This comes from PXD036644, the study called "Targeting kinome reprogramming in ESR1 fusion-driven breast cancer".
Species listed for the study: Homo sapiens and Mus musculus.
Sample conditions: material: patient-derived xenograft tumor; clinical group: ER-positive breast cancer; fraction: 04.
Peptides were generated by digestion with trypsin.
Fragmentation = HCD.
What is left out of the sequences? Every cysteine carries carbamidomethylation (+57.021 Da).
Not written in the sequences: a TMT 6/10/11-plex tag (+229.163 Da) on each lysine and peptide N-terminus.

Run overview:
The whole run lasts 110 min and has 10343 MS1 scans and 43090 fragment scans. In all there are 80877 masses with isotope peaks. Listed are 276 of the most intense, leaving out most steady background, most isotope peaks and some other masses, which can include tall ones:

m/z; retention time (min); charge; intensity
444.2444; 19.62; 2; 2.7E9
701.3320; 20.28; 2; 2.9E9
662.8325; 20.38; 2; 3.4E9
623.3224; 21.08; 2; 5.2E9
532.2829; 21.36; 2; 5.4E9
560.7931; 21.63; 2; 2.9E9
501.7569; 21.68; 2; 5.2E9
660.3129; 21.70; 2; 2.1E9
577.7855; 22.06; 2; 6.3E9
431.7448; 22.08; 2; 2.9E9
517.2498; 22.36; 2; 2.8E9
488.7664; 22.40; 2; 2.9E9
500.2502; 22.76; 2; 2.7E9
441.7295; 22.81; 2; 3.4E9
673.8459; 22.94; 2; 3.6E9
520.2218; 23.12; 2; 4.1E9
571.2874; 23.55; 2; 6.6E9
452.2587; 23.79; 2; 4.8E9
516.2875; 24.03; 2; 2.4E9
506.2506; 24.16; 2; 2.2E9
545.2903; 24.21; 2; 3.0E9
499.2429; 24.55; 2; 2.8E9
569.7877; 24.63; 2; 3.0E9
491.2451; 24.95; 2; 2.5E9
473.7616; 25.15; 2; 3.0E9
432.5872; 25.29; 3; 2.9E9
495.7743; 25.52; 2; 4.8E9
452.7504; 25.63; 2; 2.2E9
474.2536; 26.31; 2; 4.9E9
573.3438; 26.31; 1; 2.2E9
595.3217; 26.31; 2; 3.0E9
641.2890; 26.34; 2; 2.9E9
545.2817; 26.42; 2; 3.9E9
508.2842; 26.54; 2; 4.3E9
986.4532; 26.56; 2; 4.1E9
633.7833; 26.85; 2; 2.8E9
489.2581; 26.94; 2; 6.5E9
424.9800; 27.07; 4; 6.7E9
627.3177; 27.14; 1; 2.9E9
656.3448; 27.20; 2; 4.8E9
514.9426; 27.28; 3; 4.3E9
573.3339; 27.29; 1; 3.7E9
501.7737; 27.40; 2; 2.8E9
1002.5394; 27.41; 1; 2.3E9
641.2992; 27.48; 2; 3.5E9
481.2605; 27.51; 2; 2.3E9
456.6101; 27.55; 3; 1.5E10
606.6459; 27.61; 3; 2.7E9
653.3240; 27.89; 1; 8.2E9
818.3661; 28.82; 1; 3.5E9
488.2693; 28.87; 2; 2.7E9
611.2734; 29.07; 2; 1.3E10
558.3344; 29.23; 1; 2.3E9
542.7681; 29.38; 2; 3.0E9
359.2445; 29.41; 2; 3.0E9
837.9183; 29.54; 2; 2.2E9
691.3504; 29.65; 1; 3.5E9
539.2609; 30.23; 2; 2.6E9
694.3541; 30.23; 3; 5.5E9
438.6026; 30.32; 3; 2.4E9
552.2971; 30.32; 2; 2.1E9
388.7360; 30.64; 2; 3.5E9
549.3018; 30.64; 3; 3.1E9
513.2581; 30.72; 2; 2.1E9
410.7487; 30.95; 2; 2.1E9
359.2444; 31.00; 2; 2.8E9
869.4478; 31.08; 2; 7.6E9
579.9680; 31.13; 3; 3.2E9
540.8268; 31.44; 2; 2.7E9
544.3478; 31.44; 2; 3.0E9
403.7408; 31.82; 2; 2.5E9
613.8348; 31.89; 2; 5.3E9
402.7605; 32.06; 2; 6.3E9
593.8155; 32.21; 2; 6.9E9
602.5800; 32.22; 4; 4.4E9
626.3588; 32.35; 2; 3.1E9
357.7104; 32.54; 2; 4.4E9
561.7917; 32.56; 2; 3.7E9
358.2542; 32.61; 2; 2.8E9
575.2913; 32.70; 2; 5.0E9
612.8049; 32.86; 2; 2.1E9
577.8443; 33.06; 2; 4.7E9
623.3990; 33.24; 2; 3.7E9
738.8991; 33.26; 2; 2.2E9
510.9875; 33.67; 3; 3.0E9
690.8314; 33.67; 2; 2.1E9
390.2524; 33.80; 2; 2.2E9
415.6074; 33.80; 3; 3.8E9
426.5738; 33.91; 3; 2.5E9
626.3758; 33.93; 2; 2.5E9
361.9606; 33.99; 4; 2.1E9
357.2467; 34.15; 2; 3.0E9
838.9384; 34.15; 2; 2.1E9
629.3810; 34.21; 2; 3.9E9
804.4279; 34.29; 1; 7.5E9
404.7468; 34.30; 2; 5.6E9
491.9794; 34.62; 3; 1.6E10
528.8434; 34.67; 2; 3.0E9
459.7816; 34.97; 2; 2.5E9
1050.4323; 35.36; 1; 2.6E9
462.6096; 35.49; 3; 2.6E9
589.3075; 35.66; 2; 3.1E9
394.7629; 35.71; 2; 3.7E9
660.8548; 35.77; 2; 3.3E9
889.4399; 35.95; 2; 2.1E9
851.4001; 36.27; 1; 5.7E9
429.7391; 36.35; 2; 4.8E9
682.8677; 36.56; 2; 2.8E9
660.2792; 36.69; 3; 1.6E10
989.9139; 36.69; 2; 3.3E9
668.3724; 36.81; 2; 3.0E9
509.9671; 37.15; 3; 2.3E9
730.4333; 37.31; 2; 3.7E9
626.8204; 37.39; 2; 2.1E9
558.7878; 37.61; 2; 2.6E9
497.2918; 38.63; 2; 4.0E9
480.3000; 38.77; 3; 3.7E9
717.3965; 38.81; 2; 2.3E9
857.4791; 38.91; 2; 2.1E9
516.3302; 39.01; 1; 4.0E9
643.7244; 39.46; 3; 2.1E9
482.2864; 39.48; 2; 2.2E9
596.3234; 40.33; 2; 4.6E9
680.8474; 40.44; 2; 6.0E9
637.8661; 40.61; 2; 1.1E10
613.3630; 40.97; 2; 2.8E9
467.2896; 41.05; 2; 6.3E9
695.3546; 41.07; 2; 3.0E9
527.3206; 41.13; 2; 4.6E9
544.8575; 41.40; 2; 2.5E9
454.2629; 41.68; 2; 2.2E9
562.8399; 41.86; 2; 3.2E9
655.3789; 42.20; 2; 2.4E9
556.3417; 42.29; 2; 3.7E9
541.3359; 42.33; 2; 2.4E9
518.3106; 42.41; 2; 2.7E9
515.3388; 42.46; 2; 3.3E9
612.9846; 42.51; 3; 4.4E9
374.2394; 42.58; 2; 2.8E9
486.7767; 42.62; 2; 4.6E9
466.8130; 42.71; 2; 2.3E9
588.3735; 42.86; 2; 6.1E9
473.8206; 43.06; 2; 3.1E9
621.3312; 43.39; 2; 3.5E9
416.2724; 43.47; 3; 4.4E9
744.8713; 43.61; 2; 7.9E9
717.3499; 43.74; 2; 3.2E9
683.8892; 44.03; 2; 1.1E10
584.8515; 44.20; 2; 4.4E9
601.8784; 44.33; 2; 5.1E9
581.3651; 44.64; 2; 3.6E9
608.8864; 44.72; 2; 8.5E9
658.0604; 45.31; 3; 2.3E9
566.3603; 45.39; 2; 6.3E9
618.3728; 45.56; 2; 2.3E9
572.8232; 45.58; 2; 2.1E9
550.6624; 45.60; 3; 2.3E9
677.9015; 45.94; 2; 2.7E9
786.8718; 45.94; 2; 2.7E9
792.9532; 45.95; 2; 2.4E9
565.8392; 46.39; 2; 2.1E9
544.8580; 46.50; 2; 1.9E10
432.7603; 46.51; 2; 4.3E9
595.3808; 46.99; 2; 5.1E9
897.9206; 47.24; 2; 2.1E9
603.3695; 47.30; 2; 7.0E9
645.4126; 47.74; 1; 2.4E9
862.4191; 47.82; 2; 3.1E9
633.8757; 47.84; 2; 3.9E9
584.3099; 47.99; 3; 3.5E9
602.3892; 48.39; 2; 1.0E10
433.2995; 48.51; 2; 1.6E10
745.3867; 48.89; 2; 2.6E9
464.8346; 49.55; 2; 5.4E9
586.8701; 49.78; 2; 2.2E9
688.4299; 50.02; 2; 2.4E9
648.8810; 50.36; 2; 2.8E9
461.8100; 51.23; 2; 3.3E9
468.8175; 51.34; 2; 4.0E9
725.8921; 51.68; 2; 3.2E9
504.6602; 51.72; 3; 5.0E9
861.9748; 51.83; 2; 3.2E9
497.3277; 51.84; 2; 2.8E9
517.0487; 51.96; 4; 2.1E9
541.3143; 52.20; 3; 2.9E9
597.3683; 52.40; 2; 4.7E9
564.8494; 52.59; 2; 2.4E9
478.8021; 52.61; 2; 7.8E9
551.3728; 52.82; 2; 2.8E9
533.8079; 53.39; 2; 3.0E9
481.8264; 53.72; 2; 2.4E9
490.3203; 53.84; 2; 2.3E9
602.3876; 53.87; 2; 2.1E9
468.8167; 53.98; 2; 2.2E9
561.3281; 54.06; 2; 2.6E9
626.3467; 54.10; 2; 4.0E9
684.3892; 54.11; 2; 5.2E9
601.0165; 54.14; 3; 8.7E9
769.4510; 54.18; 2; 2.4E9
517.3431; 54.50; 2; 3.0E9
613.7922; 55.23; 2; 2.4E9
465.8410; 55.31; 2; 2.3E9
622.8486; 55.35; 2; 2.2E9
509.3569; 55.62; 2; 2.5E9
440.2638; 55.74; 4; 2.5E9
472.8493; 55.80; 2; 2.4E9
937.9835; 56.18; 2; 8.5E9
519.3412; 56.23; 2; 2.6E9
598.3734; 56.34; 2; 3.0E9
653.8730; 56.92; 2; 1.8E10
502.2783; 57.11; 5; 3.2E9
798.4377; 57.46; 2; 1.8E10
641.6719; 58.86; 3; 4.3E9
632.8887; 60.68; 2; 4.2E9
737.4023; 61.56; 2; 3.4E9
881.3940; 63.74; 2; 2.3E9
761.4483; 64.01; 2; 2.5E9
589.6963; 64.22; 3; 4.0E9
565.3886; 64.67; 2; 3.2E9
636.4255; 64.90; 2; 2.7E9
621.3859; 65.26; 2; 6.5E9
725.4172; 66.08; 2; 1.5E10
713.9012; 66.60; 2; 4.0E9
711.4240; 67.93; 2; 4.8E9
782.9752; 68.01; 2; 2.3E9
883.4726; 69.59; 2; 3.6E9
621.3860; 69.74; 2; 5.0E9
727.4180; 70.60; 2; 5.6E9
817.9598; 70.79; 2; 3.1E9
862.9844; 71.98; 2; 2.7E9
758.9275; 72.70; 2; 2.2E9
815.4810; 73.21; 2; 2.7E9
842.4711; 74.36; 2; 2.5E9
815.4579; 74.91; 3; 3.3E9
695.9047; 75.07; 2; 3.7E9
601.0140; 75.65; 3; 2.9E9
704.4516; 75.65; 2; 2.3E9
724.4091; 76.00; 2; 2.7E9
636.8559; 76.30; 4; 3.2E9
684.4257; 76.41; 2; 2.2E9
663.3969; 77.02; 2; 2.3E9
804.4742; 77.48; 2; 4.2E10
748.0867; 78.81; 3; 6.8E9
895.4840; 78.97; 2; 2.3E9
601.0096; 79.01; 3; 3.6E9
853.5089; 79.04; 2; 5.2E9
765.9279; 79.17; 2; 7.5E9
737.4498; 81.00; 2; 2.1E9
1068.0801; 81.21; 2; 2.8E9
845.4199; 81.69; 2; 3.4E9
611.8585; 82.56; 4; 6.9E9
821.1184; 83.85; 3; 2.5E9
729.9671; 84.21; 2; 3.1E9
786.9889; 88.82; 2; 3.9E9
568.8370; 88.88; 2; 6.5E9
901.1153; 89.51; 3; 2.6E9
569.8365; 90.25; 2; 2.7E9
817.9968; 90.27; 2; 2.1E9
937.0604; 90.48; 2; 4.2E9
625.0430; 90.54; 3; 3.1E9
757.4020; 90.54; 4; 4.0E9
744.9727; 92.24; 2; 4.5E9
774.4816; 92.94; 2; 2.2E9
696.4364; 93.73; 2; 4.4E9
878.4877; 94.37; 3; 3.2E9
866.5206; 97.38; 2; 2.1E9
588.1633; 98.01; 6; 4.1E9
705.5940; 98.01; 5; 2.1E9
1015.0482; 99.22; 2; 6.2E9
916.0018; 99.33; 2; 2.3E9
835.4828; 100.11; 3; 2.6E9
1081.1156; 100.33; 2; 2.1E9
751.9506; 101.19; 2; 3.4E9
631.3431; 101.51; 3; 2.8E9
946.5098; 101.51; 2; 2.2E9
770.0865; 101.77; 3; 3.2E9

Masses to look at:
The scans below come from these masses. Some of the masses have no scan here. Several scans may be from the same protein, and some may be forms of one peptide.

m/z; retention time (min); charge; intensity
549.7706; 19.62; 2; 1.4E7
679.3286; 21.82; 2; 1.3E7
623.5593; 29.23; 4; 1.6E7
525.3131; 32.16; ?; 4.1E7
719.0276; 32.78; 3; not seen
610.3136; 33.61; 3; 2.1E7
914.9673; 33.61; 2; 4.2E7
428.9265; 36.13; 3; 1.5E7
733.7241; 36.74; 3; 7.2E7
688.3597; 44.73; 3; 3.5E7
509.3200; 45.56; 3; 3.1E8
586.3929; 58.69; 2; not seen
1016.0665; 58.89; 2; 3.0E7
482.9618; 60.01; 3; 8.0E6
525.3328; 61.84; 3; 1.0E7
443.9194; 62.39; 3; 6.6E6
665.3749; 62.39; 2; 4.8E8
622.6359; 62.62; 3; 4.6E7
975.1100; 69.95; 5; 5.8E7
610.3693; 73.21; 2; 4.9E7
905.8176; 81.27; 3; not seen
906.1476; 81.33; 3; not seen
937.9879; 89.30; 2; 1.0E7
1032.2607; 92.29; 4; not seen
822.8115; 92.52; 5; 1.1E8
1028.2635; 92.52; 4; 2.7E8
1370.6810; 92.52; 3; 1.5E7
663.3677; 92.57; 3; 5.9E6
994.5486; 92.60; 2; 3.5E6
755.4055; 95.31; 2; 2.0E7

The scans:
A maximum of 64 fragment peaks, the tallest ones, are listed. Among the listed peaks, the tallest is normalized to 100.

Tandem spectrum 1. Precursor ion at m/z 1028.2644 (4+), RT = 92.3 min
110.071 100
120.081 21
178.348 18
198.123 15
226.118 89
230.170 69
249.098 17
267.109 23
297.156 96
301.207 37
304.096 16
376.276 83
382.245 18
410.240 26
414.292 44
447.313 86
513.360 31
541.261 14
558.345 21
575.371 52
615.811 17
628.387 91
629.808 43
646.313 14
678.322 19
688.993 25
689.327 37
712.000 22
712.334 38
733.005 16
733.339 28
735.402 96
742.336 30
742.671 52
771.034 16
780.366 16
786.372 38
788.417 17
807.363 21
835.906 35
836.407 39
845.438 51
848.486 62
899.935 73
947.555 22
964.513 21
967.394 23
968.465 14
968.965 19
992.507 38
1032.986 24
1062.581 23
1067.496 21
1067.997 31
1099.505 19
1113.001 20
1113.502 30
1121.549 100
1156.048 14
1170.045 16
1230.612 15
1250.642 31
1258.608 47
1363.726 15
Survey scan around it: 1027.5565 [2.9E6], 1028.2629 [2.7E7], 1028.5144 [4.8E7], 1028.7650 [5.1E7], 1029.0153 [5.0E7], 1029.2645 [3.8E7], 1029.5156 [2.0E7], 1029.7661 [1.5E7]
Assignments: 376.276: y(1), 447.313: y(2), 575.371: y(3), 735.402: y(4), 848.486: y(5), 947.555: y(6), 1062.581: y(7), 1250.642: y(9), 1363.726: y(10), 301.207: b(1), 414.292: b(2), 513.360: b(3), 628.387: b(4), 788.417: b(5), 845.438: b(6), 992.507: b(7), 1121.549: b(8), 1258.608: b(9), 629.808: b(9)²⁺, 786.372: b(12)²⁺, 835.906: b(13)²⁺, 899.935: b(14)²⁺, 968.465: b(15)²⁺, 1032.986: b(16)²⁺, 688.993: b(16)³⁺, 1113.001: b(17)²⁺, 742.336: b(17)³⁺, 558.345: y(3)-NH3, 964.513: a(7), 1230.612: a(9), 198.123: int. PQ-CO, 226.118: int. PQ, 249.098: int. EH-H2O, 267.109: int. EH, 297.156: int. PQA, 304.096: int. GMD, 410.240: int. IPQA, 541.261: int. PSEVQ, 678.322: int. PSEVQH, 110.071: imm. H, 120.081: imm. F, 230.170: whole tag, 689.327: b(16)³⁺ iso1, 742.671: b(17)³⁺ iso1, 836.407: b(13)²⁺ iso1, 968.965: b(15)²⁺ iso1, 1113.502: b(17)²⁺ iso1
What it could be:
1) AIVDCGFEHPSEVQHECIPQAILGMDVLCQAK, probability 0.99
Protein: Spliceosome RNA helicase DDX39B (DDX39B, Q13838, Homo sapiens) (or a close relative)

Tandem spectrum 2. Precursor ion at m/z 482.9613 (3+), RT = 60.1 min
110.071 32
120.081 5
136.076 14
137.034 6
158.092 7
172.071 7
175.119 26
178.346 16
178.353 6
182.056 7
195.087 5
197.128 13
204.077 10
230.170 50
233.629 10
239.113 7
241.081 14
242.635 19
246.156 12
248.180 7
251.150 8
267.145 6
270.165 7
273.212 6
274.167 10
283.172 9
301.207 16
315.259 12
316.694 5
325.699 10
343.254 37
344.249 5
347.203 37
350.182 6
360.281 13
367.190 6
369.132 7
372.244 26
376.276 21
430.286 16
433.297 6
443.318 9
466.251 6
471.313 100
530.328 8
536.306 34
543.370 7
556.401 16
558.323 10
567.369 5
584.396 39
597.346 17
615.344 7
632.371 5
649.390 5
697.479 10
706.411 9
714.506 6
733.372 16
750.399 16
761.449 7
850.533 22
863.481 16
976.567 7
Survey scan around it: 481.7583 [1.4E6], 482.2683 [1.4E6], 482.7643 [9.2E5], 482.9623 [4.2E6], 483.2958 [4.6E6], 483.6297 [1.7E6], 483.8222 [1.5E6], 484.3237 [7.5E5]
Assignments: 175.119: y(1), 246.156: y(2), 347.203: y(3), 242.635: y(4)²⁺, 597.346: y(5), 750.399: y(6), 863.481: y(7), 976.567: y(8), 343.254: b(1), 471.313: b(2), 584.396: b(3), 697.479: b(4), 850.533: b(5), 158.092: y(1)-NH3, 466.251: y(4)-H2O, 233.629: y(4)-H2O²⁺, 733.372: y(6)-NH3, 367.190: y(6)-NH3²⁺, 567.369: b(3)-NH3, 315.259: a(1), 443.318: a(2), 556.401: a(3), 239.113: int. HT, 251.150: int. IH, 267.145: int. LH[Oxidation], 110.071: imm. H, 230.170: whole tag
What it could be:
1) LQILH[Oxidation]IHTAR, probability 0.90
Protein: Vesicle-fusing ATPase (NSF, P46459, Homo sapiens)

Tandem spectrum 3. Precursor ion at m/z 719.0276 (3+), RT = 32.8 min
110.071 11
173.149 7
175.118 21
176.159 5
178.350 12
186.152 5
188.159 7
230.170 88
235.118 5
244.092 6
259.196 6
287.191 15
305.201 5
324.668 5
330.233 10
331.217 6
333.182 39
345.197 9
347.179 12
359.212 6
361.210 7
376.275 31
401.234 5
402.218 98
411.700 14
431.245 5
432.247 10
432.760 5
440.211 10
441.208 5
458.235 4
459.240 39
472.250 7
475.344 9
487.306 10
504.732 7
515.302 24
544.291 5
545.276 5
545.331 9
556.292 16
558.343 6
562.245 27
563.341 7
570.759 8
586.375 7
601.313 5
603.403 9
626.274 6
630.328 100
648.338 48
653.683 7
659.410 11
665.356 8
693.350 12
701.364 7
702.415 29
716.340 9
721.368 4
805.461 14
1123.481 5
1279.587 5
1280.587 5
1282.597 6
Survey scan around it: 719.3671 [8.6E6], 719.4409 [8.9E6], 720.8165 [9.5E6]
Assignments: 376.275: y(1), 475.344: y(2), 603.403: y(3), 805.461: y(5), 345.197: b(1), 459.240: b(2), 556.292: b(3), 693.350: b(4), 347.179: b(4)²⁺, 411.700: b(5)²⁺, 440.211: b(6)²⁺, 504.732: b(7)²⁺, 1123.481: b(8), 562.245: b(8)²⁺, 626.274: b(9)²⁺, 586.375: y(3)-NH3, 431.245: a(2), 665.356: a(4), 110.071: imm. H, 230.170: whole tag
What it could be:
1) DNPHEGEDQVSDQVK, probability 0.99
Protein: Max-like protein X (MLX, Q9UH92, Homo sapiens)

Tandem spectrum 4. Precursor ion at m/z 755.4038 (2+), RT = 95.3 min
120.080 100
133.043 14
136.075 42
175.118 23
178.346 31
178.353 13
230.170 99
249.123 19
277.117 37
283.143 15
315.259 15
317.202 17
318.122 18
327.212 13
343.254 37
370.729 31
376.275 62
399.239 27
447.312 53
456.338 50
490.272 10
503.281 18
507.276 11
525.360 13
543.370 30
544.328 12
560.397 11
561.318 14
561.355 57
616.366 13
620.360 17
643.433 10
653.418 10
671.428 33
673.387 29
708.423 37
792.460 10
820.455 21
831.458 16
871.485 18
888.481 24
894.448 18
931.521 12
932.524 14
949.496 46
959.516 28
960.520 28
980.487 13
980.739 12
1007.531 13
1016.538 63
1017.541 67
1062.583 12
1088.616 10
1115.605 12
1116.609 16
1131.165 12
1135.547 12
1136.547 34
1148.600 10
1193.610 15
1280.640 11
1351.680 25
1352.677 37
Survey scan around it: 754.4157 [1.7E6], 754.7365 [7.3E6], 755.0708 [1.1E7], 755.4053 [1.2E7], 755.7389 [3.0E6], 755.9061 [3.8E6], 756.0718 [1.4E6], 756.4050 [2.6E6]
Assignments: 175.118: y(1), 561.318: y(4), 894.448: y(7), 1007.531: y(8), 1193.610: y(9), 317.202: b(1), 503.281: b(2), 616.366: b(3), 673.387: b(4), 820.455: b(5), 949.496: b(6), 1062.583: b(7), 318.122: y(2)-NH3, 792.460: a(5), 120.080: imm. F, 133.043: imm. C(cam), 230.170: whole tag
What it could be:
1) SWLGFEILCR, probability 0.99
Protein: Glutathione S-transferase kappa 1 (GSTK1, Q9Y2Q3, Homo sapiens)

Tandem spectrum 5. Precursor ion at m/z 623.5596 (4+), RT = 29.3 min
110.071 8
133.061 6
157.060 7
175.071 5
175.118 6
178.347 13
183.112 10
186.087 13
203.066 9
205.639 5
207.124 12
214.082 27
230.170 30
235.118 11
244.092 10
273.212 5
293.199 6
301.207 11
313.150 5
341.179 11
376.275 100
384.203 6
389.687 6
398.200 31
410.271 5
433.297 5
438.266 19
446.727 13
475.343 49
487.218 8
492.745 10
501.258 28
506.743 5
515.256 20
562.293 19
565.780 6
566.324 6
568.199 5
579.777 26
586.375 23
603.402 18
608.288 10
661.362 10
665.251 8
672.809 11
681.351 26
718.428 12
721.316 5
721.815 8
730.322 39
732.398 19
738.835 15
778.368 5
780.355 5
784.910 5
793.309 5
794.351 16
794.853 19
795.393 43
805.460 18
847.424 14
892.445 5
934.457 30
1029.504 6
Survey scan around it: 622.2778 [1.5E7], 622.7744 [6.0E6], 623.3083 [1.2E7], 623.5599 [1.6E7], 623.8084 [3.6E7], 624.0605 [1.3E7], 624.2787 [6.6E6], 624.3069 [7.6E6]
Against scan 3, the neutral mass is about 336.15 Da heavier. Recurring here: scan 3's y(1), y(2), y(3) and y(5). Shifted by that mass, divided by the ion's charge: scan 3's b(1) to 681.351 (b(4) here), b(2) to 795.393 (b(5) here), b(3) to 892.445 (b(6) here), b(4) to 1029.504 (b(7) here), b(4)²⁺ to 515.256 (b(7)²⁺ here).
Assignments: 376.275: y(1), 475.343: y(2), 603.402: y(3), 718.428: y(4), 805.460: y(5), 301.207: b(1), 438.266: b(2), 566.324: b(3), 681.351: b(4), 341.179: b(4)²⁺, 795.393: b(5), 398.200: b(5)²⁺, 892.445: b(6), 446.727: b(6)²⁺, 1029.504: b(7), 515.256: b(7)²⁺, 579.777: b(8)²⁺, 608.288: b(9)²⁺, 672.809: b(10)²⁺, 730.322: b(11)²⁺, 487.218: b(11)³⁺, 794.351: b(12)²⁺, 586.375: y(3)-NH3, 778.368: b(5)-NH3, 389.687: b(5)-NH3²⁺, 506.743: b(7)-NH3²⁺, 721.316: b(11)-H2O²⁺, 721.815: b(11)-NH3²⁺, 273.212: a(1), 410.271: a(2), 175.071: int. SD-CO, 203.066: int. SD, 207.124: int. PH-CO, 235.118: int. PH, 244.092: int. QD, 665.251: int. PHEGED, 110.071: imm. H, 230.170: whole tag, 794.853: b(12)²⁺ iso1
What it could be:
1) AHQDNPHEGEDQVSDQVK, probability 0.99
Protein: Max-like protein X (MLX, Q9UH92, Homo sapiens)

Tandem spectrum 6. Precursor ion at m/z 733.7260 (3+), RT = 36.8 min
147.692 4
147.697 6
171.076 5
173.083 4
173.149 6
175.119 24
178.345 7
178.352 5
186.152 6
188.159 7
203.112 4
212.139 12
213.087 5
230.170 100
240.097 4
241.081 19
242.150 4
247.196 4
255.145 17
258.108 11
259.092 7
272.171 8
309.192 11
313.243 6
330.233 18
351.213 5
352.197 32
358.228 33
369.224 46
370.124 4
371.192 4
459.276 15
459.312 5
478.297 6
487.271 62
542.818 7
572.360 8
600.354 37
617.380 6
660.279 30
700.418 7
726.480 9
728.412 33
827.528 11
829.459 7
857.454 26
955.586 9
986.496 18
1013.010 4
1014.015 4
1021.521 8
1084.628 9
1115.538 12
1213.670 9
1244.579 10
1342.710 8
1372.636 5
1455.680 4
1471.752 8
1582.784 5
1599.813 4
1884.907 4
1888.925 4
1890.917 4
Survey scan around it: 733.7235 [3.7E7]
Assignments: 175.119: y(1), 272.171: y(2), 369.224: y(3), 726.480: y(4), 827.528: y(5), 955.586: y(6), 478.297: y(6)²⁺, 1084.628: y(7), 542.818: y(7)²⁺, 1213.670: y(8), 1342.710: y(9), 1471.752: y(10), 1599.813: y(11), 358.228: b(1), 487.271: b(2), 600.354: b(3), 728.412: b(4), 857.454: b(5), 986.496: b(6), 1115.538: b(7), 1244.579: b(8), 1372.636: b(9), 255.145: y(2)-NH3, 351.213: y(3)-H2O, 352.197: y(3)-NH3, 1582.784: y(11)-NH3, 1455.680: b(10)-H2O, 330.233: a(1), 459.276: a(2), 572.360: a(3), 700.418: a(4), 829.459: a(5), 240.097: int. QE-H2O, 241.081: int. EE-H2O, 242.150: int. LQ, 258.108: int. QE, 259.092: int. EE, 371.192: int. ELQ, 459.312: int. TK, 230.170: whole tag
What it could be:
1) QELQEEEEQTKPPR, probability 0.99
Protein: DNA ligase 1 (LIG1, P18858, Homo sapiens)

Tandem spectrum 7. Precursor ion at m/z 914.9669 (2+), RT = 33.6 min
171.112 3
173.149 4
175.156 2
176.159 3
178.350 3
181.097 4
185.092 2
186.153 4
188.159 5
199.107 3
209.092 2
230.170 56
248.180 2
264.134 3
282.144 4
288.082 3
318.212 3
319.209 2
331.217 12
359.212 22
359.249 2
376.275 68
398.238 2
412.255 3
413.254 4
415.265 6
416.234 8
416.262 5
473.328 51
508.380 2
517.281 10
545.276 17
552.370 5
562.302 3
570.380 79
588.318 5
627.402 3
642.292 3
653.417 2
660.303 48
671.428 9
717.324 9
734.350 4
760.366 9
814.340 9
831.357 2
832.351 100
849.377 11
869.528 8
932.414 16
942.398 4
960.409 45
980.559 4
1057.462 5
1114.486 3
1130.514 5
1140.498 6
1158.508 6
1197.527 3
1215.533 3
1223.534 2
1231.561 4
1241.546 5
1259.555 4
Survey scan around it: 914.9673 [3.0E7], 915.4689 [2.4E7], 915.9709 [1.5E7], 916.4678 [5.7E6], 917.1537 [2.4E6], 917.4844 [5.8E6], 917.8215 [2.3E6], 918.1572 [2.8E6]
Assignments: 376.275: y(1), 473.328: y(2), 570.380: y(3), 671.428: y(4), 869.528: y(6), 359.212: b(1), 416.234: b(2), 545.276: b(3), 660.303: b(4), 717.324: b(5), 832.351: b(6), 960.409: b(7), 1057.462: b(8), 1158.508: b(9), 1259.555: b(10), 359.249: y(1)-NH3, 552.370: y(3)-H2O, 653.417: y(4)-H2O, 980.559: y(7)-NH3, 642.292: b(4)-H2O, 814.340: b(6)-H2O, 942.398: b(7)-H2O, 1140.498: b(9)-H2O, 1241.546: b(10)-H2O, 331.217: a(1), 517.281: a(3), 932.414: a(7), 1130.514: a(9), 1231.561: a(10), 171.112: int. PT-CO, 181.097: int. PT-H2O, 199.107: int. PT, 288.082: int. DGD, 230.170: whole tag
What it could be:
1) EGEDGDQPTTPPK, probability 0.99
Protein: DNA ligase 1 (LIG1, P18858, Homo sapiens)

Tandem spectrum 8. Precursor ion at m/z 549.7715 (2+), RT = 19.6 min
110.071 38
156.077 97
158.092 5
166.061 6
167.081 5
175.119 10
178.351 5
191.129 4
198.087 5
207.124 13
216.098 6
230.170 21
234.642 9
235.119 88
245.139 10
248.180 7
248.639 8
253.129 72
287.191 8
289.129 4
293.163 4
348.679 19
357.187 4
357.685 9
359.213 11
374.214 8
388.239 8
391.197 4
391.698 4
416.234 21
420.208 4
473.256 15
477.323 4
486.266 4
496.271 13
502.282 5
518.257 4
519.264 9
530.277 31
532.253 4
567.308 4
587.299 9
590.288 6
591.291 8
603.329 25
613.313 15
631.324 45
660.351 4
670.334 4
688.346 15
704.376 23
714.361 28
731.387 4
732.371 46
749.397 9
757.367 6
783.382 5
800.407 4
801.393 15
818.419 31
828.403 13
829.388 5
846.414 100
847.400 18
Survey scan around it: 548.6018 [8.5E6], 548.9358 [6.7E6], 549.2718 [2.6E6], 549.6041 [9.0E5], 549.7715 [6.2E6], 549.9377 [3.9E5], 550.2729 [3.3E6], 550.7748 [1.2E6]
Assignments: 156.077: y(1), 253.129: y(2), 287.191: b(1), 416.234: b(2), 473.256: b(3), 530.277: b(4), 631.324: b(5), 732.371: b(6), 846.414: b(7), 235.119: y(2)-H2O, 613.313: b(5)-H2O, 714.361: b(6)-H2O, 828.403: b(7)-H2O, 829.388: b(7)-NH3, 388.239: a(2), 502.282: a(4), 603.329: a(5), 704.376: a(6), 818.419: a(7), 198.087: int. TN-H2O, 216.098: int. TN, 110.071: imm. H, 230.170: whole tag
What it could be:
1) GEGGTTNPH, probability 0.99
Protein: Ubiquitin thioesterase OTUB1 (OTUB1, Q96FW1, Homo sapiens)

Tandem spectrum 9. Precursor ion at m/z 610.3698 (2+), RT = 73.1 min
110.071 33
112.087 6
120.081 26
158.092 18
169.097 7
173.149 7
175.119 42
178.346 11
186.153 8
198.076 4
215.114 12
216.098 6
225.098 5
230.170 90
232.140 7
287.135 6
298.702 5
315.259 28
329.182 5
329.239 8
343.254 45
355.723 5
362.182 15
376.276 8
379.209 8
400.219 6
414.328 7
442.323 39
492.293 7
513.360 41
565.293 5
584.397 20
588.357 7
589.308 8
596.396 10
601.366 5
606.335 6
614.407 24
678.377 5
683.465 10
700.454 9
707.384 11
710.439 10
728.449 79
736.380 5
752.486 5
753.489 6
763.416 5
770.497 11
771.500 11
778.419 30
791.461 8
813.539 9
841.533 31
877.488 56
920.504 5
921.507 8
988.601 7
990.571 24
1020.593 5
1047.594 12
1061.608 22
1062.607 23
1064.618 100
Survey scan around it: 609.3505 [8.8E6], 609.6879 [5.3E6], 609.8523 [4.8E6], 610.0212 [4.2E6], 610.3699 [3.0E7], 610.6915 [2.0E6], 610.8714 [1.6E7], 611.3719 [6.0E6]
Assignments: 175.119: y(1), 232.140: y(2), 379.209: y(3), 492.293: y(4), 606.335: y(5), 707.384: y(6), 778.419: y(7), 877.488: y(8), 343.254: b(1), 442.323: b(2), 513.360: b(3), 614.407: b(4), 728.449: b(5), 841.533: b(6), 988.601: b(7), 158.092: y(1)-NH3, 215.114: y(2)-NH3, 362.182: y(3)-NH3, 589.308: y(5)-NH3, 596.396: b(4)-H2O, 710.439: b(5)-H2O, 315.259: a(1), 414.328: a(2), 700.454: a(5), 813.539: a(6), 601.366: parent-H2O²⁺, 216.098: int. TN, 287.135: int. ATN, 329.182: int. TNL, 400.219: int. ATNL, 112.087: imm. R-NH3, 120.081: imm. F, 230.170: whole tag
What it could be:
1) LVATNLFGR, probability 0.99
Protein: Spliceosome RNA helicase DDX39B (DDX39B, Q13838, Homo sapiens) (or a close relative)

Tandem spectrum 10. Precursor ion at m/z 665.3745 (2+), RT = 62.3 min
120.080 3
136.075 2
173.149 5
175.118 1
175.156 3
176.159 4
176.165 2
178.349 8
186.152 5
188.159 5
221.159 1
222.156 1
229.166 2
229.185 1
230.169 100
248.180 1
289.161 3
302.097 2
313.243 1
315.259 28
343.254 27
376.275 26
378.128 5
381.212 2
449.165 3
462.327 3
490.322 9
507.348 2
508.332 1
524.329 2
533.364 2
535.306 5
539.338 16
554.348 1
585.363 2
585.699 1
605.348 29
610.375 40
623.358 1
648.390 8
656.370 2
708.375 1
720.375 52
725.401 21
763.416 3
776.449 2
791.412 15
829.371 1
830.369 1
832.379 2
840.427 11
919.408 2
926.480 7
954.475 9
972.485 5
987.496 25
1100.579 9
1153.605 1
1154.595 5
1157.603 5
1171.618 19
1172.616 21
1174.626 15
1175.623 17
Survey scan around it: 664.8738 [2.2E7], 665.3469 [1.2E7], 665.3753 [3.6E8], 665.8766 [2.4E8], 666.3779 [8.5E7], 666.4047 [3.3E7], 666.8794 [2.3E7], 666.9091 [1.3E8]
Assignments: 376.275: y(1), 539.338: y(2), 610.375: y(3), 725.401: y(4), 840.427: y(5), 987.496: y(6), 343.254: b(1), 490.322: b(2), 605.348: b(3), 720.375: b(4), 791.412: b(5), 954.475: b(6), 708.375: y(4)-NH3, 315.259: a(1), 462.327: a(2), 763.416: a(5), 926.480: a(6), 656.370: parent-H2O²⁺, 302.097: int. DDA, 378.128: int. FDD, 449.165: int. FDDA, 120.080: imm. F, 136.075: imm. Y, 230.169: whole tag
What it could be:
1) IFDDAYK, probability 0.99
Protein: Vesicle-fusing ATPase (NSF, P46459, Homo sapiens)

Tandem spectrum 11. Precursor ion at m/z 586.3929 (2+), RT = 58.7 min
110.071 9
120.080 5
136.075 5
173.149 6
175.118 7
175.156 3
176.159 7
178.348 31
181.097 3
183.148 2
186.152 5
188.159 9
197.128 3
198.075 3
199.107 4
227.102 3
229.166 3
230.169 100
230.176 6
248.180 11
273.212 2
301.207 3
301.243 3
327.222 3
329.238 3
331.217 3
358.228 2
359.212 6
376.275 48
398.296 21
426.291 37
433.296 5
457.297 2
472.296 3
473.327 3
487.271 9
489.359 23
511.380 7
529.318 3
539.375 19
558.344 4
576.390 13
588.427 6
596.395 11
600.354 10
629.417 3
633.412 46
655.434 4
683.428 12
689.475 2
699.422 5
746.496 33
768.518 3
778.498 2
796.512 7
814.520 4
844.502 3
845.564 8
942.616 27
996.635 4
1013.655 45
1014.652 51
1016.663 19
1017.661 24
Assignments: 376.275: y(1), 489.359: y(2), 576.390: y(3), 633.412: y(4), 746.496: y(5), 845.564: y(6), 327.222: b(1), 426.291: b(2), 539.375: b(3), 596.395: b(4), 683.428: b(5), 796.512: b(6), 778.498: b(6)-H2O, 398.296: a(2), 511.380: a(3), 655.434: a(5), 768.518: a(6), 230.169: whole tag
What it could be:
1) PVIGSLK, probability 0.90
2) PVLGSIK, probability 0.05
The I/L forms fit the peaks equally well.
Protein: Peroxisomal acyl-coenzyme A oxidase 3 (ACOX3, O15254, Homo sapiens) (or a close relative)

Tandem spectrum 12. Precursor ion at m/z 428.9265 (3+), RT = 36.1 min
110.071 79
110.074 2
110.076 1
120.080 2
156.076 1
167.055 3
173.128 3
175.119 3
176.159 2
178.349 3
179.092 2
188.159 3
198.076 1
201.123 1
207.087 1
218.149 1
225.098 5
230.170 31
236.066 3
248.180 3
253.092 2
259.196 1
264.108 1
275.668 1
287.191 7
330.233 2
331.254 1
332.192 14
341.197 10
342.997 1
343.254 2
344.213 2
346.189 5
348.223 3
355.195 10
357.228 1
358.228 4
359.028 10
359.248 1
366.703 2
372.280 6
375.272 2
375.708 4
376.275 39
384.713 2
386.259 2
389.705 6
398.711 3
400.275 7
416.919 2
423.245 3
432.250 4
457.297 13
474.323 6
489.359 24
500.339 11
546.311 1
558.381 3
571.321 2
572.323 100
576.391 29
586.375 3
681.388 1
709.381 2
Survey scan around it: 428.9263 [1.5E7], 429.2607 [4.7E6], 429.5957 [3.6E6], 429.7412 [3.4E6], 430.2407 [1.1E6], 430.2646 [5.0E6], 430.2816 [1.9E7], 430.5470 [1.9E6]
Assignments: 376.275: y(1), 489.359: y(2), 576.391: y(3), 357.228: y(4)²⁺, 287.191: b(1), 400.275: b(2), 457.297: b(3), 572.323: b(4), 709.381: b(5), 355.195: b(5)²⁺, 398.711: b(6)²⁺, 359.248: y(1)-NH3, 558.381: y(3)-H2O, 348.223: y(4)-H2O²⁺, 346.189: b(5)-H2O²⁺, 389.705: b(6)-H2O²⁺, 259.196: a(1), 372.280: a(2), 681.388: a(5), 173.128: int. SL-CO, 201.123: int. SL, 207.087: int. HS-H2O, 225.098: int. HS, 253.092: int. DH, 110.071: imm. H, 230.170: whole tag
What it could be:
1) GLGDHSLK, probability 0.95
Protein: Protein phosphatase 1J (PPM1J, Q5JR12, Homo sapiens)

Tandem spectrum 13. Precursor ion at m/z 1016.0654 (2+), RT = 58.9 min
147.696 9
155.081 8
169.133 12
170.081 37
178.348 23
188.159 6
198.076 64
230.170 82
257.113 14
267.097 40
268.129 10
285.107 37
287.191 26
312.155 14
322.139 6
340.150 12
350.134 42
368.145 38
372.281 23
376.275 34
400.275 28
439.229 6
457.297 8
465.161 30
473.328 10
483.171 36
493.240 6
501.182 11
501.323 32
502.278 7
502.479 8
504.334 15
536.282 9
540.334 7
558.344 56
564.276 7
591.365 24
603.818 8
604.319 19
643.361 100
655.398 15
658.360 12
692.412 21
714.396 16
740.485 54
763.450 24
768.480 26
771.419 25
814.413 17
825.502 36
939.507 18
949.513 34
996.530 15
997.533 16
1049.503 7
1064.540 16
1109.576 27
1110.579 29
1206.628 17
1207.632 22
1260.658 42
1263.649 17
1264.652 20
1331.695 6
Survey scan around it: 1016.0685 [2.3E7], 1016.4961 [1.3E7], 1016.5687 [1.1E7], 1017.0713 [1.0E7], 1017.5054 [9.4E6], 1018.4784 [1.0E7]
Assignments: 376.275: y(1), 1109.576: y(10), 1206.628: y(11), 603.818: y(11)²⁺, 1263.649: y(12), 287.191: b(1), 400.275: b(2), 501.323: b(3), 558.344: b(4), 655.398: b(5), 768.480: b(6), 825.502: b(7), 540.334: b(4)-H2O, 372.281: a(2), 473.328: a(3), 740.485: a(6), 230.170: whole tag, 1110.579: y(10) iso1, 1207.632: y(11) iso1, 1264.652: y(12) iso1
What it could be:
1) GLTGPIGPPGPAGAN[Ammonia-loss]GEK, probability 0.65
2) something else, probability 0.35
Protein: Collagen alpha-1(II) chain (COL2A1, P02458, Homo sapiens), if the peptide is right

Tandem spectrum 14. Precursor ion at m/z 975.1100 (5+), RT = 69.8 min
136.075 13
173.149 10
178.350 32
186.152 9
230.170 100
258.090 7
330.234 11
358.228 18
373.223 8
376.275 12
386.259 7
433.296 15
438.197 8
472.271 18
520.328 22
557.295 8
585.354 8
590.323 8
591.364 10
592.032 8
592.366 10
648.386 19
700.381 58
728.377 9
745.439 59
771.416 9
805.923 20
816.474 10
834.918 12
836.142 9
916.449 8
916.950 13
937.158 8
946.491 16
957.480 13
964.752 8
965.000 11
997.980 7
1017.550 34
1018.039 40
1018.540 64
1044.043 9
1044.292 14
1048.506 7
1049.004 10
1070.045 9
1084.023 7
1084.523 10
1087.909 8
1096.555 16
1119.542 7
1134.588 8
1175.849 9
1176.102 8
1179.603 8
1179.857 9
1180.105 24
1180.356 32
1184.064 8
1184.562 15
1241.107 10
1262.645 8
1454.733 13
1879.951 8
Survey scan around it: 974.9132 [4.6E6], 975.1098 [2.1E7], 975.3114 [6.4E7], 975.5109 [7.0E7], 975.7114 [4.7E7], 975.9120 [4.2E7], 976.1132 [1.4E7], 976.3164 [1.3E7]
Assignments: 376.275: y(1), 433.296: y(2), 520.328: y(3), 591.364: y(4), 648.386: y(5), 745.439: y(6), 373.223: y(6)²⁺, 816.474: y(7), 1017.550: y(9), 1454.733: y(13), 805.923: y(14)²⁺, 1018.039: y(18)²⁺, 358.228: b(1), 472.271: b(2), 585.354: b(3), 700.381: b(4), 771.416: b(5), 957.480: b(7), 557.295: b(8)²⁺, 834.918: b(13)²⁺, 916.449: b(14)²⁺, 997.980: b(15)²⁺, 1048.506: b(16)²⁺, 1084.023: b(17)²⁺, 1119.542: b(18)²⁺, 1184.064: b(19)²⁺, 946.491: b(21)³⁺, 1087.909: b(25)³⁺, 1096.555: b(8)-NH3, 330.234: a(1), 258.090: int. PC, 438.197: int. PPQD, 136.075: imm. Y, 230.170: whole tag, 916.950: b(14)²⁺ iso1, 1018.540: y(18)²⁺ iso1, 1049.004: b(16)²⁺ iso1, 1084.523: b(17)²⁺ iso1, 1184.562: b(19)²⁺ iso1
What it could be:
1) QNIDAGERPCLQGYYTAAELKPVLDRPPQDSNAPGASGK, probability 0.99
Protein: Polypeptide N-acetylgalactosaminyltransferase 3 (GALNT3, Q14435, Homo sapiens)

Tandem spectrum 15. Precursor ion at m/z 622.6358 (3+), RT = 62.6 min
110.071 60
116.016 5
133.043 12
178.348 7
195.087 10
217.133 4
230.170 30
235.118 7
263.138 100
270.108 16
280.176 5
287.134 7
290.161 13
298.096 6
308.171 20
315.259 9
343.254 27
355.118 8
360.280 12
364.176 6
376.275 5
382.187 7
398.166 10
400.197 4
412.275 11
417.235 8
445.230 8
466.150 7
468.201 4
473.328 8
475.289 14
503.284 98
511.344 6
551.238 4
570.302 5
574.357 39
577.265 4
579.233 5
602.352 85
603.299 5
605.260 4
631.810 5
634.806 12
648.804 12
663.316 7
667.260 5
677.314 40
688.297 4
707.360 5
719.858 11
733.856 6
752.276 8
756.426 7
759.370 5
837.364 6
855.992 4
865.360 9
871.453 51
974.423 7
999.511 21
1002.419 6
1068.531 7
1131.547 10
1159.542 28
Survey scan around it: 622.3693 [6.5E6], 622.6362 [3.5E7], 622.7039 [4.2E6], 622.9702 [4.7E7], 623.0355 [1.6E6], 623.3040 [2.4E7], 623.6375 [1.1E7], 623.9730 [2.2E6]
Assignments: 263.138: y(2), 400.197: y(3), 570.302: y(5), 707.360: y(6), 343.254: b(1), 503.284: b(2), 602.352: b(3), 756.426: b(5), 871.453: b(6), 999.511: b(7), 1159.542: b(8), 648.804: b(9)²⁺, 677.314: b(10)²⁺, 733.856: b(11)²⁺, 382.187: y(3)-H2O, 315.259: a(1), 475.289: a(2), 574.357: a(3), 1131.547: a(8), 195.087: int. HG, 235.118: int. HP, 270.108: int. PGD, 298.096: int. CH, 308.171: int. HGL, 355.118: int. CHG, 398.166: int. PGDQ, 445.230: int. HGLH, 468.201: int. CHGL, 110.071: imm. H, 133.043: imm. C(cam), 230.170: whole tag
What it could be:
1) LCVPGDQCHGLHPF, probability 0.99
Protein: Peroxisomal acyl-coenzyme A oxidase 3 (ACOX3, O15254, Homo sapiens)

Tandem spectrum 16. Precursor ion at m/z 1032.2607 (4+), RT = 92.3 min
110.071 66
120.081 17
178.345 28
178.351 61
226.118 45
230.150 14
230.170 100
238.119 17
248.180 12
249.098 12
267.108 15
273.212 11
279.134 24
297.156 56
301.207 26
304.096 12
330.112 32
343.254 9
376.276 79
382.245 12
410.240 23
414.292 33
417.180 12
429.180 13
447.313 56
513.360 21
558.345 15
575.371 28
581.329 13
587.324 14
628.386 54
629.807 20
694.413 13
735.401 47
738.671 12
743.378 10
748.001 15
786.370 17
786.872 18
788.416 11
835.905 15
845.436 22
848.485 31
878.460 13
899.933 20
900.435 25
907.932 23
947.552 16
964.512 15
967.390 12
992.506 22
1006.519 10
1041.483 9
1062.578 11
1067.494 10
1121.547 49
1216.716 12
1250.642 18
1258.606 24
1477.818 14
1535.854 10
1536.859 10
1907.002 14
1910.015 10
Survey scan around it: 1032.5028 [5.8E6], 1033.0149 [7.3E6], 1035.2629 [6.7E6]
Relative to scan 1, the neutral mass is about 15.99 Da heavier. Recurring here: that scan's b(14)²⁺, y(1), y(2), y(3), y(4), y(5), y(6) and y(7).
Assignments: 376.276: y(1), 447.313: y(2), 575.371: y(3), 735.401: y(4), 848.485: y(5), 947.552: y(6), 1062.578: y(7), 301.207: b(1), 414.292: b(2), 513.360: b(3), 628.386: b(4), 788.416: b(5), 845.436: b(6), 992.506: b(7), 1121.547: b(8), 1258.606: b(9), 629.807: b(9)²⁺, 786.370: b(12)²⁺, 835.905: b(13)²⁺, 899.933: b(14)²⁺, 558.345: y(3)-NH3, 273.212: a(1), 964.512: a(7), 226.118: int. PQ, 249.098: int. EH-H2O, 267.108: int. EH, 297.156: int. PQA, 410.240: int. IPQA, 110.071: imm. H, 120.081: imm. F, 230.170: whole tag, 786.872: b(12)²⁺ iso1, 900.435: b(14)²⁺ iso1
What it could be:
1) AIVDCGFEHPSEVQHECIPQAILGM[Oxidation]DVLCQAK, probability 0.95
Protein: Spliceosome RNA helicase DDX39B (DDX39B, Q13838, Homo sapiens) (or a close relative)

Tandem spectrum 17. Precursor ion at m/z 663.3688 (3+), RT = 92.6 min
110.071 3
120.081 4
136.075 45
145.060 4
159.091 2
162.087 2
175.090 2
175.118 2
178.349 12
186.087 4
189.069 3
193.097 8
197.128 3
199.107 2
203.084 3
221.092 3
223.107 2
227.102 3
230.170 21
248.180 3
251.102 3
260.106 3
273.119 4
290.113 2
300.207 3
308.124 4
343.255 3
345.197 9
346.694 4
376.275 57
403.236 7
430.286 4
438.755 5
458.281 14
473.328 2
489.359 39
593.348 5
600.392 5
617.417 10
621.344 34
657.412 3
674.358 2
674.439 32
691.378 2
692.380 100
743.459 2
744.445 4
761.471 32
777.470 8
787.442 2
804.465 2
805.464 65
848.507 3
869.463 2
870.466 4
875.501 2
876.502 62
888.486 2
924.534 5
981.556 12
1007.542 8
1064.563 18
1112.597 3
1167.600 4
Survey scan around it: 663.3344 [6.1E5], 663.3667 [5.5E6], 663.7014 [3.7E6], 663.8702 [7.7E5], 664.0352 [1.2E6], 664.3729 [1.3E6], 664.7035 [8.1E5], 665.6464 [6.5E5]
Assignments: 376.275: y(1), 489.359: y(2), 617.417: y(3), 674.439: y(4), 761.471: y(5), 924.534: y(6), 981.556: y(7), 1112.597: y(8), 345.197: b(1), 458.281: b(2), 621.344: b(3), 692.380: b(4), 805.464: b(5), 876.502: b(6), 1007.542: b(7), 1064.563: b(8), 600.392: y(3)-NH3, 657.412: y(4)-NH3, 743.459: y(5)-H2O, 744.445: y(5)-NH3, 430.286: a(2), 593.348: a(3), 777.470: a(5), 848.507: a(6), 145.060: int. SG, 175.090: int. AM-CO, 186.087: int. GQ, 189.069: int. MG, 193.097: int. GY-CO, 203.084: int. AM, 221.092: int. GY, 223.107: int. YS-CO, 251.102: int. YS, 260.106: int. AMG, 273.119: int. SGQ, 290.113: int. GYS-H2O, 308.124: int. GYS, 136.075: imm. Y, 230.170: whole tag
What it could be:
1) DLYALAMGYSGQLK, probability 0.99
Protein: THO complex subunit 2 (THOC2, Q8NI27, Homo sapiens)

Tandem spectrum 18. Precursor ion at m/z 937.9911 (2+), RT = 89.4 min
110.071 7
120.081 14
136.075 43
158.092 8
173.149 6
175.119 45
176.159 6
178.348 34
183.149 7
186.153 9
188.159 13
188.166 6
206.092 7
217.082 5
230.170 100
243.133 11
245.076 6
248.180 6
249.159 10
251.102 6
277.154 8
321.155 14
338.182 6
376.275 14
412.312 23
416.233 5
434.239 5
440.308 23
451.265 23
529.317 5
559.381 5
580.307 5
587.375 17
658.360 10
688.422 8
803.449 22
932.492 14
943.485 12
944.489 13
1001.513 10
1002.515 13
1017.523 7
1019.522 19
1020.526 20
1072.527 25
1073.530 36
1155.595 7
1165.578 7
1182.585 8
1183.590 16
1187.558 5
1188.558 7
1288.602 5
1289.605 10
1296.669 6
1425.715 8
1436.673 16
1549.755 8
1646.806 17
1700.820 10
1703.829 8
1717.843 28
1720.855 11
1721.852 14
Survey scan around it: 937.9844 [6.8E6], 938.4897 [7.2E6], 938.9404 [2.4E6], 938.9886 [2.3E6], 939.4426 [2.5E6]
Assignments: 175.119: y(1), 338.182: y(2), 451.265: y(3), 580.307: y(4), 943.485: y(7), 1072.527: y(8), 1187.558: y(9), 1288.602: y(10), 440.308: b(2), 587.375: b(3), 688.422: b(4), 803.449: b(5), 932.492: b(6), 1019.522: b(7), 1182.585: b(8), 158.092: y(1)-NH3, 321.155: y(2)-NH3, 434.239: y(3)-NH3, 1001.513: b(7)-H2O, 412.312: a(2), 559.381: a(3), 217.082: int. TD, 243.133: int. LE, 245.076: int. DE, 249.159: int. YL-CO, 251.102: int. SY, 277.154: int. YL, 120.081: imm. F, 136.075: imm. Y, 230.170: whole tag, 944.489: y(7) iso1, 1002.515: b(7)-H2O iso1, 1020.526: b(7) iso1, 1188.558: y(9) iso1
What it could be:
1) PIFTDESYLELYR, probability 0.99
Protein: Exosome complex component 10 (EXOSC10, Q01780, Homo sapiens)

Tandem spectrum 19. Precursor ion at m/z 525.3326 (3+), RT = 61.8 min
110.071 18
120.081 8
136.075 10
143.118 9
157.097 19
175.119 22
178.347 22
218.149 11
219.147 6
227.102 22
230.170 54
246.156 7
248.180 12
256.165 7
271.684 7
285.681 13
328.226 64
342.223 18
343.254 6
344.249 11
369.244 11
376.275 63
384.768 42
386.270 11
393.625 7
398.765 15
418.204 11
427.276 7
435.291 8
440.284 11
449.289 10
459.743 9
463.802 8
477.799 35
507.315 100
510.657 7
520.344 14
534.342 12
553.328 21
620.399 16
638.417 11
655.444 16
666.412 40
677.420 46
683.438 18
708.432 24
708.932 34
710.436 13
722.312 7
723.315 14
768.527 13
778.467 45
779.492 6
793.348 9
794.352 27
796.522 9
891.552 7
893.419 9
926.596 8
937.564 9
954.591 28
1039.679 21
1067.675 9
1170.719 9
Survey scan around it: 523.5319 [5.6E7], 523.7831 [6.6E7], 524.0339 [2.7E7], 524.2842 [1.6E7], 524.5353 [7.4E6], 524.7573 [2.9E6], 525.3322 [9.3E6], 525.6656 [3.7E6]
Assignments: 376.275: y(1), 507.315: y(2), 620.399: y(3), 677.420: y(4), 778.467: y(5), 891.552: y(6), 386.270: b(1), 285.681: b(3)²⁺, 683.438: b(4), 342.223: b(4)²⁺, 796.522: b(5), 398.765: b(5)²⁺, 449.289: b(6)²⁺, 954.591: b(7), 477.799: b(7)²⁺, 1067.675: b(8), 534.342: b(8)²⁺, 1170.719: y(9)-H2O, 553.328: b(3)-NH3, 666.412: b(4)-NH3, 779.492: b(5)-NH3, 440.284: b(6)-H2O²⁺, 937.564: b(7)-NH3, 655.444: a(4), 768.527: a(5), 926.596: a(7), 1039.679: a(8), 230.170: whole tag
What it could be:
1) RPSLITGIMK, probability 0.99
Protein: Glutathione S-transferase kappa 1 (GSTK1, Q9Y2Q3, Homo sapiens)

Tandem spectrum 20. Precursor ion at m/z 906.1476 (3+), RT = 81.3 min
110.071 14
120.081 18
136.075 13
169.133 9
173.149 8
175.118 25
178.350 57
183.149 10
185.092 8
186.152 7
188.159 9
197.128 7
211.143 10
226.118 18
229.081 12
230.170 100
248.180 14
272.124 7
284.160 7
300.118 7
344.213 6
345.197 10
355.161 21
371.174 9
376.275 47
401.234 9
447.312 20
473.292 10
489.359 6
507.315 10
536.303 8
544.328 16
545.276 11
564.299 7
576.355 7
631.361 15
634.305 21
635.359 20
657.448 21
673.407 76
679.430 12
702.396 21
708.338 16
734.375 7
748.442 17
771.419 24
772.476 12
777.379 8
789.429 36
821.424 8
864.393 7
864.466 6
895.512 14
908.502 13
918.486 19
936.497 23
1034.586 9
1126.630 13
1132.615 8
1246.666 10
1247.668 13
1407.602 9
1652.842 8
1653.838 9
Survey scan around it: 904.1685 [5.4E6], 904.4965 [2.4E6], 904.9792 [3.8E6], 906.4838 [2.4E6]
Assignments: 376.275: y(1), 447.312: y(2), 576.355: y(3), 673.407: y(4), 772.476: y(5), 1126.630: y(8), 473.292: b(3), 544.328: b(4), 631.361: b(5), 702.396: b(6), 789.429: b(7), 936.497: b(8), 1132.615: b(10), 771.419: b(7)-H2O, 918.486: b(8)-H2O, 908.502: a(8), 284.160: int. PVS, 355.161: int. PQE, 371.174: int. PLC, 120.081: imm. F, 230.170: whole tag
What it could be:
1) GSVASASFPVSPLCPQEVPEAK isolated at M+1, probability 0.98
Protein: Steroid receptor-associated and regulated protein (SRARP, Q8NEQ6, Homo sapiens)

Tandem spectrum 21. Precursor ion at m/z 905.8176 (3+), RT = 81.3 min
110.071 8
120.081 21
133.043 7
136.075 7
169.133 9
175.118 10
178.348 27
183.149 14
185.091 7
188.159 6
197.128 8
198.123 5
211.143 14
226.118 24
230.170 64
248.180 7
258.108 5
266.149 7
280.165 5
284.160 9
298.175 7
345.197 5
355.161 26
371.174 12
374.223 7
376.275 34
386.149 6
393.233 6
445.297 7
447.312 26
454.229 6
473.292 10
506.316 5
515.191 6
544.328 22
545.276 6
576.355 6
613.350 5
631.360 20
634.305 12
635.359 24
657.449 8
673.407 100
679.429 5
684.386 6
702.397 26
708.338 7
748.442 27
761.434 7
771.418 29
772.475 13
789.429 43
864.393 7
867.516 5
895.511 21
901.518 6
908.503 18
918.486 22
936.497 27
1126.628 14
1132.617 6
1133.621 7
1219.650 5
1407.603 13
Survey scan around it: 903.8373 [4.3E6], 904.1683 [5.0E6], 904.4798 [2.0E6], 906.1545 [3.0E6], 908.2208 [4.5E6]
Assignments: 376.275: y(1), 447.312: y(2), 576.355: y(3), 673.407: y(4), 772.475: y(5), 901.518: y(6), 1126.628: y(8), 374.223: b(2), 473.292: b(3), 544.328: b(4), 631.360: b(5), 702.397: b(6), 789.429: b(7), 936.497: b(8), 1132.617: b(10), 1219.650: b(11), 280.165: y(3)-NH3²⁺, 613.350: b(5)-H2O, 684.386: b(6)-H2O, 771.418: b(7)-H2O, 918.486: b(8)-H2O, 445.297: a(3), 761.434: a(7), 908.503: a(8), 169.133: int. PV-CO, 183.149: int. PL-CO, 185.091: int. SP, 197.128: int. PV, 198.123: int. PQ-CO, 211.143: int. PL, 226.118: int. PQ, 258.108: int. QE, 266.149: int. PVS-H2O, 284.160: int. PVS, 298.175: int. SPL, 355.161: int. PQE, 371.174: int. PLC, 386.149: int. CPQ, 454.229: int. PQEV, 515.191: int. CPQE, 120.081: imm. F, 133.043: imm. C(cam), 230.170: whole tag, 1133.621: b(10) iso1
What it could be:
1) GSVASASFPVSPLCPQEVPEAK, probability 0.99
Protein: Steroid receptor-associated and regulated protein (SRARP, Q8NEQ6, Homo sapiens)

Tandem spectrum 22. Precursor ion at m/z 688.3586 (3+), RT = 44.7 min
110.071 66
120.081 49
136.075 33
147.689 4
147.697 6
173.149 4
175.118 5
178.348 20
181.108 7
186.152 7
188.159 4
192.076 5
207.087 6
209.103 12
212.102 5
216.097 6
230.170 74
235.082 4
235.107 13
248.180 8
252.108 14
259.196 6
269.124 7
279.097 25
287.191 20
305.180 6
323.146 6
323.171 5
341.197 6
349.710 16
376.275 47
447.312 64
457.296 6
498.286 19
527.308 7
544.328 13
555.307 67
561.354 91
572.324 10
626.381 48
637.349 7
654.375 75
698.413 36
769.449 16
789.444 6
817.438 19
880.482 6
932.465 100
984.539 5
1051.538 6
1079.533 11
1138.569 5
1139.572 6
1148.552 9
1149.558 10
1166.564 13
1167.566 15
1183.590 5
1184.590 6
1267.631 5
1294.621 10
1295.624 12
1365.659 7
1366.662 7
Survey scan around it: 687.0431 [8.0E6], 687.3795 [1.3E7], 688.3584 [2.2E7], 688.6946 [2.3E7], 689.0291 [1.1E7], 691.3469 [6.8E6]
Assignments: 376.275: y(1), 447.312: y(2), 561.354: y(3), 698.413: y(4), 349.710: y(4)²⁺, 769.449: y(5), 984.539: y(7), 287.191: b(1), 498.286: b(3), 555.307: b(4), 654.375: b(5), 817.438: b(6), 932.465: b(7), 1079.533: b(8), 1166.564: b(9), 1294.621: b(10), 1365.659: b(11), 544.328: y(3)-NH3, 341.197: y(4)-NH3²⁺, 880.482: y(6)-NH3, 637.349: b(5)-NH3, 1148.552: b(9)-H2O, 259.196: a(1), 626.381: a(5), 789.444: a(6), 1051.538: a(8), 1138.569: a(9), 181.108: int. AH-CO, 209.103: int. AH, 212.102: int. PN, 216.097: int. SQ, 235.107: int. FS, 252.108: int. HN, 269.124: int. PNG, 279.097: int. YD, 323.146: int. AHN, 110.071: imm. H, 120.081: imm. F, 136.075: imm. Y, 230.170: whole tag, 1139.572: a(9) iso1, 1149.558: b(9)-H2O iso1, 1167.566: b(9) iso1, 1295.624: b(10) iso1, 1366.662: b(11) iso1
What it could be:
1) GPNGVYDFSQAHNAK, probability 0.99
Protein: Melanoma-associated antigen D1 (MAGED1, Q9Y5V3, Homo sapiens)

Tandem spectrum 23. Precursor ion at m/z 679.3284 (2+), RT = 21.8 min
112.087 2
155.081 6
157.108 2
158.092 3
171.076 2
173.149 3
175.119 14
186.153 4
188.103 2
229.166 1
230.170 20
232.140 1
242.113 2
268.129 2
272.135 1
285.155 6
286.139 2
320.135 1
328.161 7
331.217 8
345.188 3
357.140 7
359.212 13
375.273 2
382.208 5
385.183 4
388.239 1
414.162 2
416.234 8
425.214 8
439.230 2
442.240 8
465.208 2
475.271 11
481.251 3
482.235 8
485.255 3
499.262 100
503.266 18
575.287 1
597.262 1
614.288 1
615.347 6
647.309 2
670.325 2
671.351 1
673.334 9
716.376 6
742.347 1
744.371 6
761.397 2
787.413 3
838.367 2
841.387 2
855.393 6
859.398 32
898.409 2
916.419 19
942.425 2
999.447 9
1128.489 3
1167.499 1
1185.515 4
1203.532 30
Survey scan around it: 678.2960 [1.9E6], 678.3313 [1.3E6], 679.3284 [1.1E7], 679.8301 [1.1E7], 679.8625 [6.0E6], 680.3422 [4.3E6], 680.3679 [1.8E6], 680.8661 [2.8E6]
Assignments: 175.119: y(1), 232.140: y(2), 345.188: y(3), 442.240: y(4), 499.262: y(5), 614.288: y(6), 742.347: y(8), 855.393: y(9), 942.425: y(10), 999.447: y(11), 359.212: b(1), 416.234: b(2), 503.266: b(3), 673.334: b(5), 744.371: b(6), 859.398: b(7), 916.419: b(8), 157.108: y(1)-H2O, 158.092: y(1)-NH3, 328.161: y(3)-NH3, 425.214: y(4)-NH3, 482.235: y(5)-NH3, 597.262: y(6)-NH3, 838.367: y(9)-NH3, 485.255: b(3)-H2O, 841.387: b(7)-H2O, 898.409: b(8)-H2O, 331.217: a(1), 388.239: a(2), 475.271: a(3), 716.376: a(6), 670.325: parent-H2O²⁺, 155.081: int. GP, 171.076: int. P[Oxidation]G, 242.113: int. P[Oxidation]GA, 268.129: int. GPP[Oxidation], 357.140: int. P[Oxidation]GAD, 414.162: int. P[Oxidation]GADG, 112.087: imm. R-NH3, 230.170: whole tag
What it could be:
1) EGSP[Oxidation]GADGPP[Oxidation]GR, probability 0.90
Protein: Collagen alpha-1(II) chain (COL2A1, P02458, Homo sapiens)

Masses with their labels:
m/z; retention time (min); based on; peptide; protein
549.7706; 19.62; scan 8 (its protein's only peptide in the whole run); GEGGTTNPH; OTUB1 (rests on one peptide)
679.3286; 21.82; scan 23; EGSP[Oxidation]GADGPP[Oxidation]GR; COL2A1
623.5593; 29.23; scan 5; AHQDNPHEGEDQVSDQVK; MLX
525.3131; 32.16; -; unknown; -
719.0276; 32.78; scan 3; DNPHEGEDQVSDQVK; MLX
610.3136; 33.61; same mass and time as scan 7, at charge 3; EGEDGDQPTTPPK; LIG1
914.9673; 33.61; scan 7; EGEDGDQPTTPPK; LIG1
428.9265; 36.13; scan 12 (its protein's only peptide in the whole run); GLGDHSLK; PPM1J (rests on one peptide)
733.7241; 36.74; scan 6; QELQEEEEQTKPPR; LIG1
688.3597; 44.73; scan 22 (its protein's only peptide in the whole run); GPNGVYDFSQAHNAK; MAGED1 (rests on one peptide)
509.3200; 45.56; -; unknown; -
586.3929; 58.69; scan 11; PVIGSLK; ACOX3 (or a close relative)
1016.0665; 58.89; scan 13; GLTGPIGPPGPAGAN[Ammonia-loss]GEK (uncertain); COL2A1, if the peptide is right
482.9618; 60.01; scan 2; LQILH[Oxidation]IHTAR; NSF
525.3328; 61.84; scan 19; RPSLITGIMK; GSTK1
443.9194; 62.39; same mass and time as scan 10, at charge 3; IFDDAYK; NSF
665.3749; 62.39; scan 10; IFDDAYK; NSF
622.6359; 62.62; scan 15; LCVPGDQCHGLHPF; ACOX3
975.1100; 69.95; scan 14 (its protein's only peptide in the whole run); QNIDAGERPCLQGYYTAAELKPVLDRPPQDSNAPGASGK; GALNT3 (rests on one peptide)
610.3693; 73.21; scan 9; LVATNLFGR; DDX39B (or a close relative)
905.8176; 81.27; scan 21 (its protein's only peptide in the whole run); GSVASASFPVSPLCPQEVPEAK; SRARP (rests on one peptide)
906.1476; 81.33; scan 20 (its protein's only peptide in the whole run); GSVASASFPVSPLCPQEVPEAK isolated at M+1; SRARP (rests on one peptide)
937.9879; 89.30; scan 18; PIFTDESYLELYR; EXOSC10
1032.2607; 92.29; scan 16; AIVDCGFEHPSEVQHECIPQAILGM[Oxidation]DVLCQAK; DDX39B (or a close relative)
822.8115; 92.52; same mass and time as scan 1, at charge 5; AIVDCGFEHPSEVQHECIPQAILGMDVLCQAK; DDX39B (or a close relative)
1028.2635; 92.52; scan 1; AIVDCGFEHPSEVQHECIPQAILGMDVLCQAK; DDX39B (or a close relative)
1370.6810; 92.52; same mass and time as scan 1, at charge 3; AIVDCGFEHPSEVQHECIPQAILGMDVLCQAK; DDX39B (or a close relative)
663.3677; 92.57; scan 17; DLYALAMGYSGQLK; THOC2
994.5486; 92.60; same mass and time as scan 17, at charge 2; DLYALAMGYSGQLK; THOC2
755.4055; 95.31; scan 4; SWLGFEILCR; GSTK1

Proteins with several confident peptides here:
- Scans 1, 9 and 16: 2 peptides of Spliceosome RNA helicase DDX39B (DDX39B, Q13838, Homo sapiens). These scans cover residues 59-90 and 341-349 of its 428 residues. Each could also come from a close relative.
- Scans 2 and 10: 2 peptides of Vesicle-fusing ATPase (NSF, P46459, Homo sapiens). These scans cover residues 404-413 and 588-594 of its 744 residues.
- Scans 3 and 5: 2 peptides of Max-like protein X (MLX, Q9UH92, Homo sapiens). These scans cover residues 221-238 of its 298 residues.
- Scans 4 and 19: 2 peptides of Glutathione S-transferase kappa 1 (GSTK1, Q9Y2Q3, Homo sapiens). These scans cover residues 19-28 and 40-49 of its 226 residues.
- Scans 6 and 7: 2 peptides of DNA ligase 1 (LIG1, P18858, Homo sapiens). These scans cover residues 174-186 and 209-222 of its 919 residues.
- Scans 11 and 15: 2 peptides of Peroxisomal acyl-coenzyme A oxidase 3 (ACOX3, O15254, Homo sapiens). These scans cover residues 213-226 and 691-697 of its 700 residues. 1 of the peptides could also come from a close relative.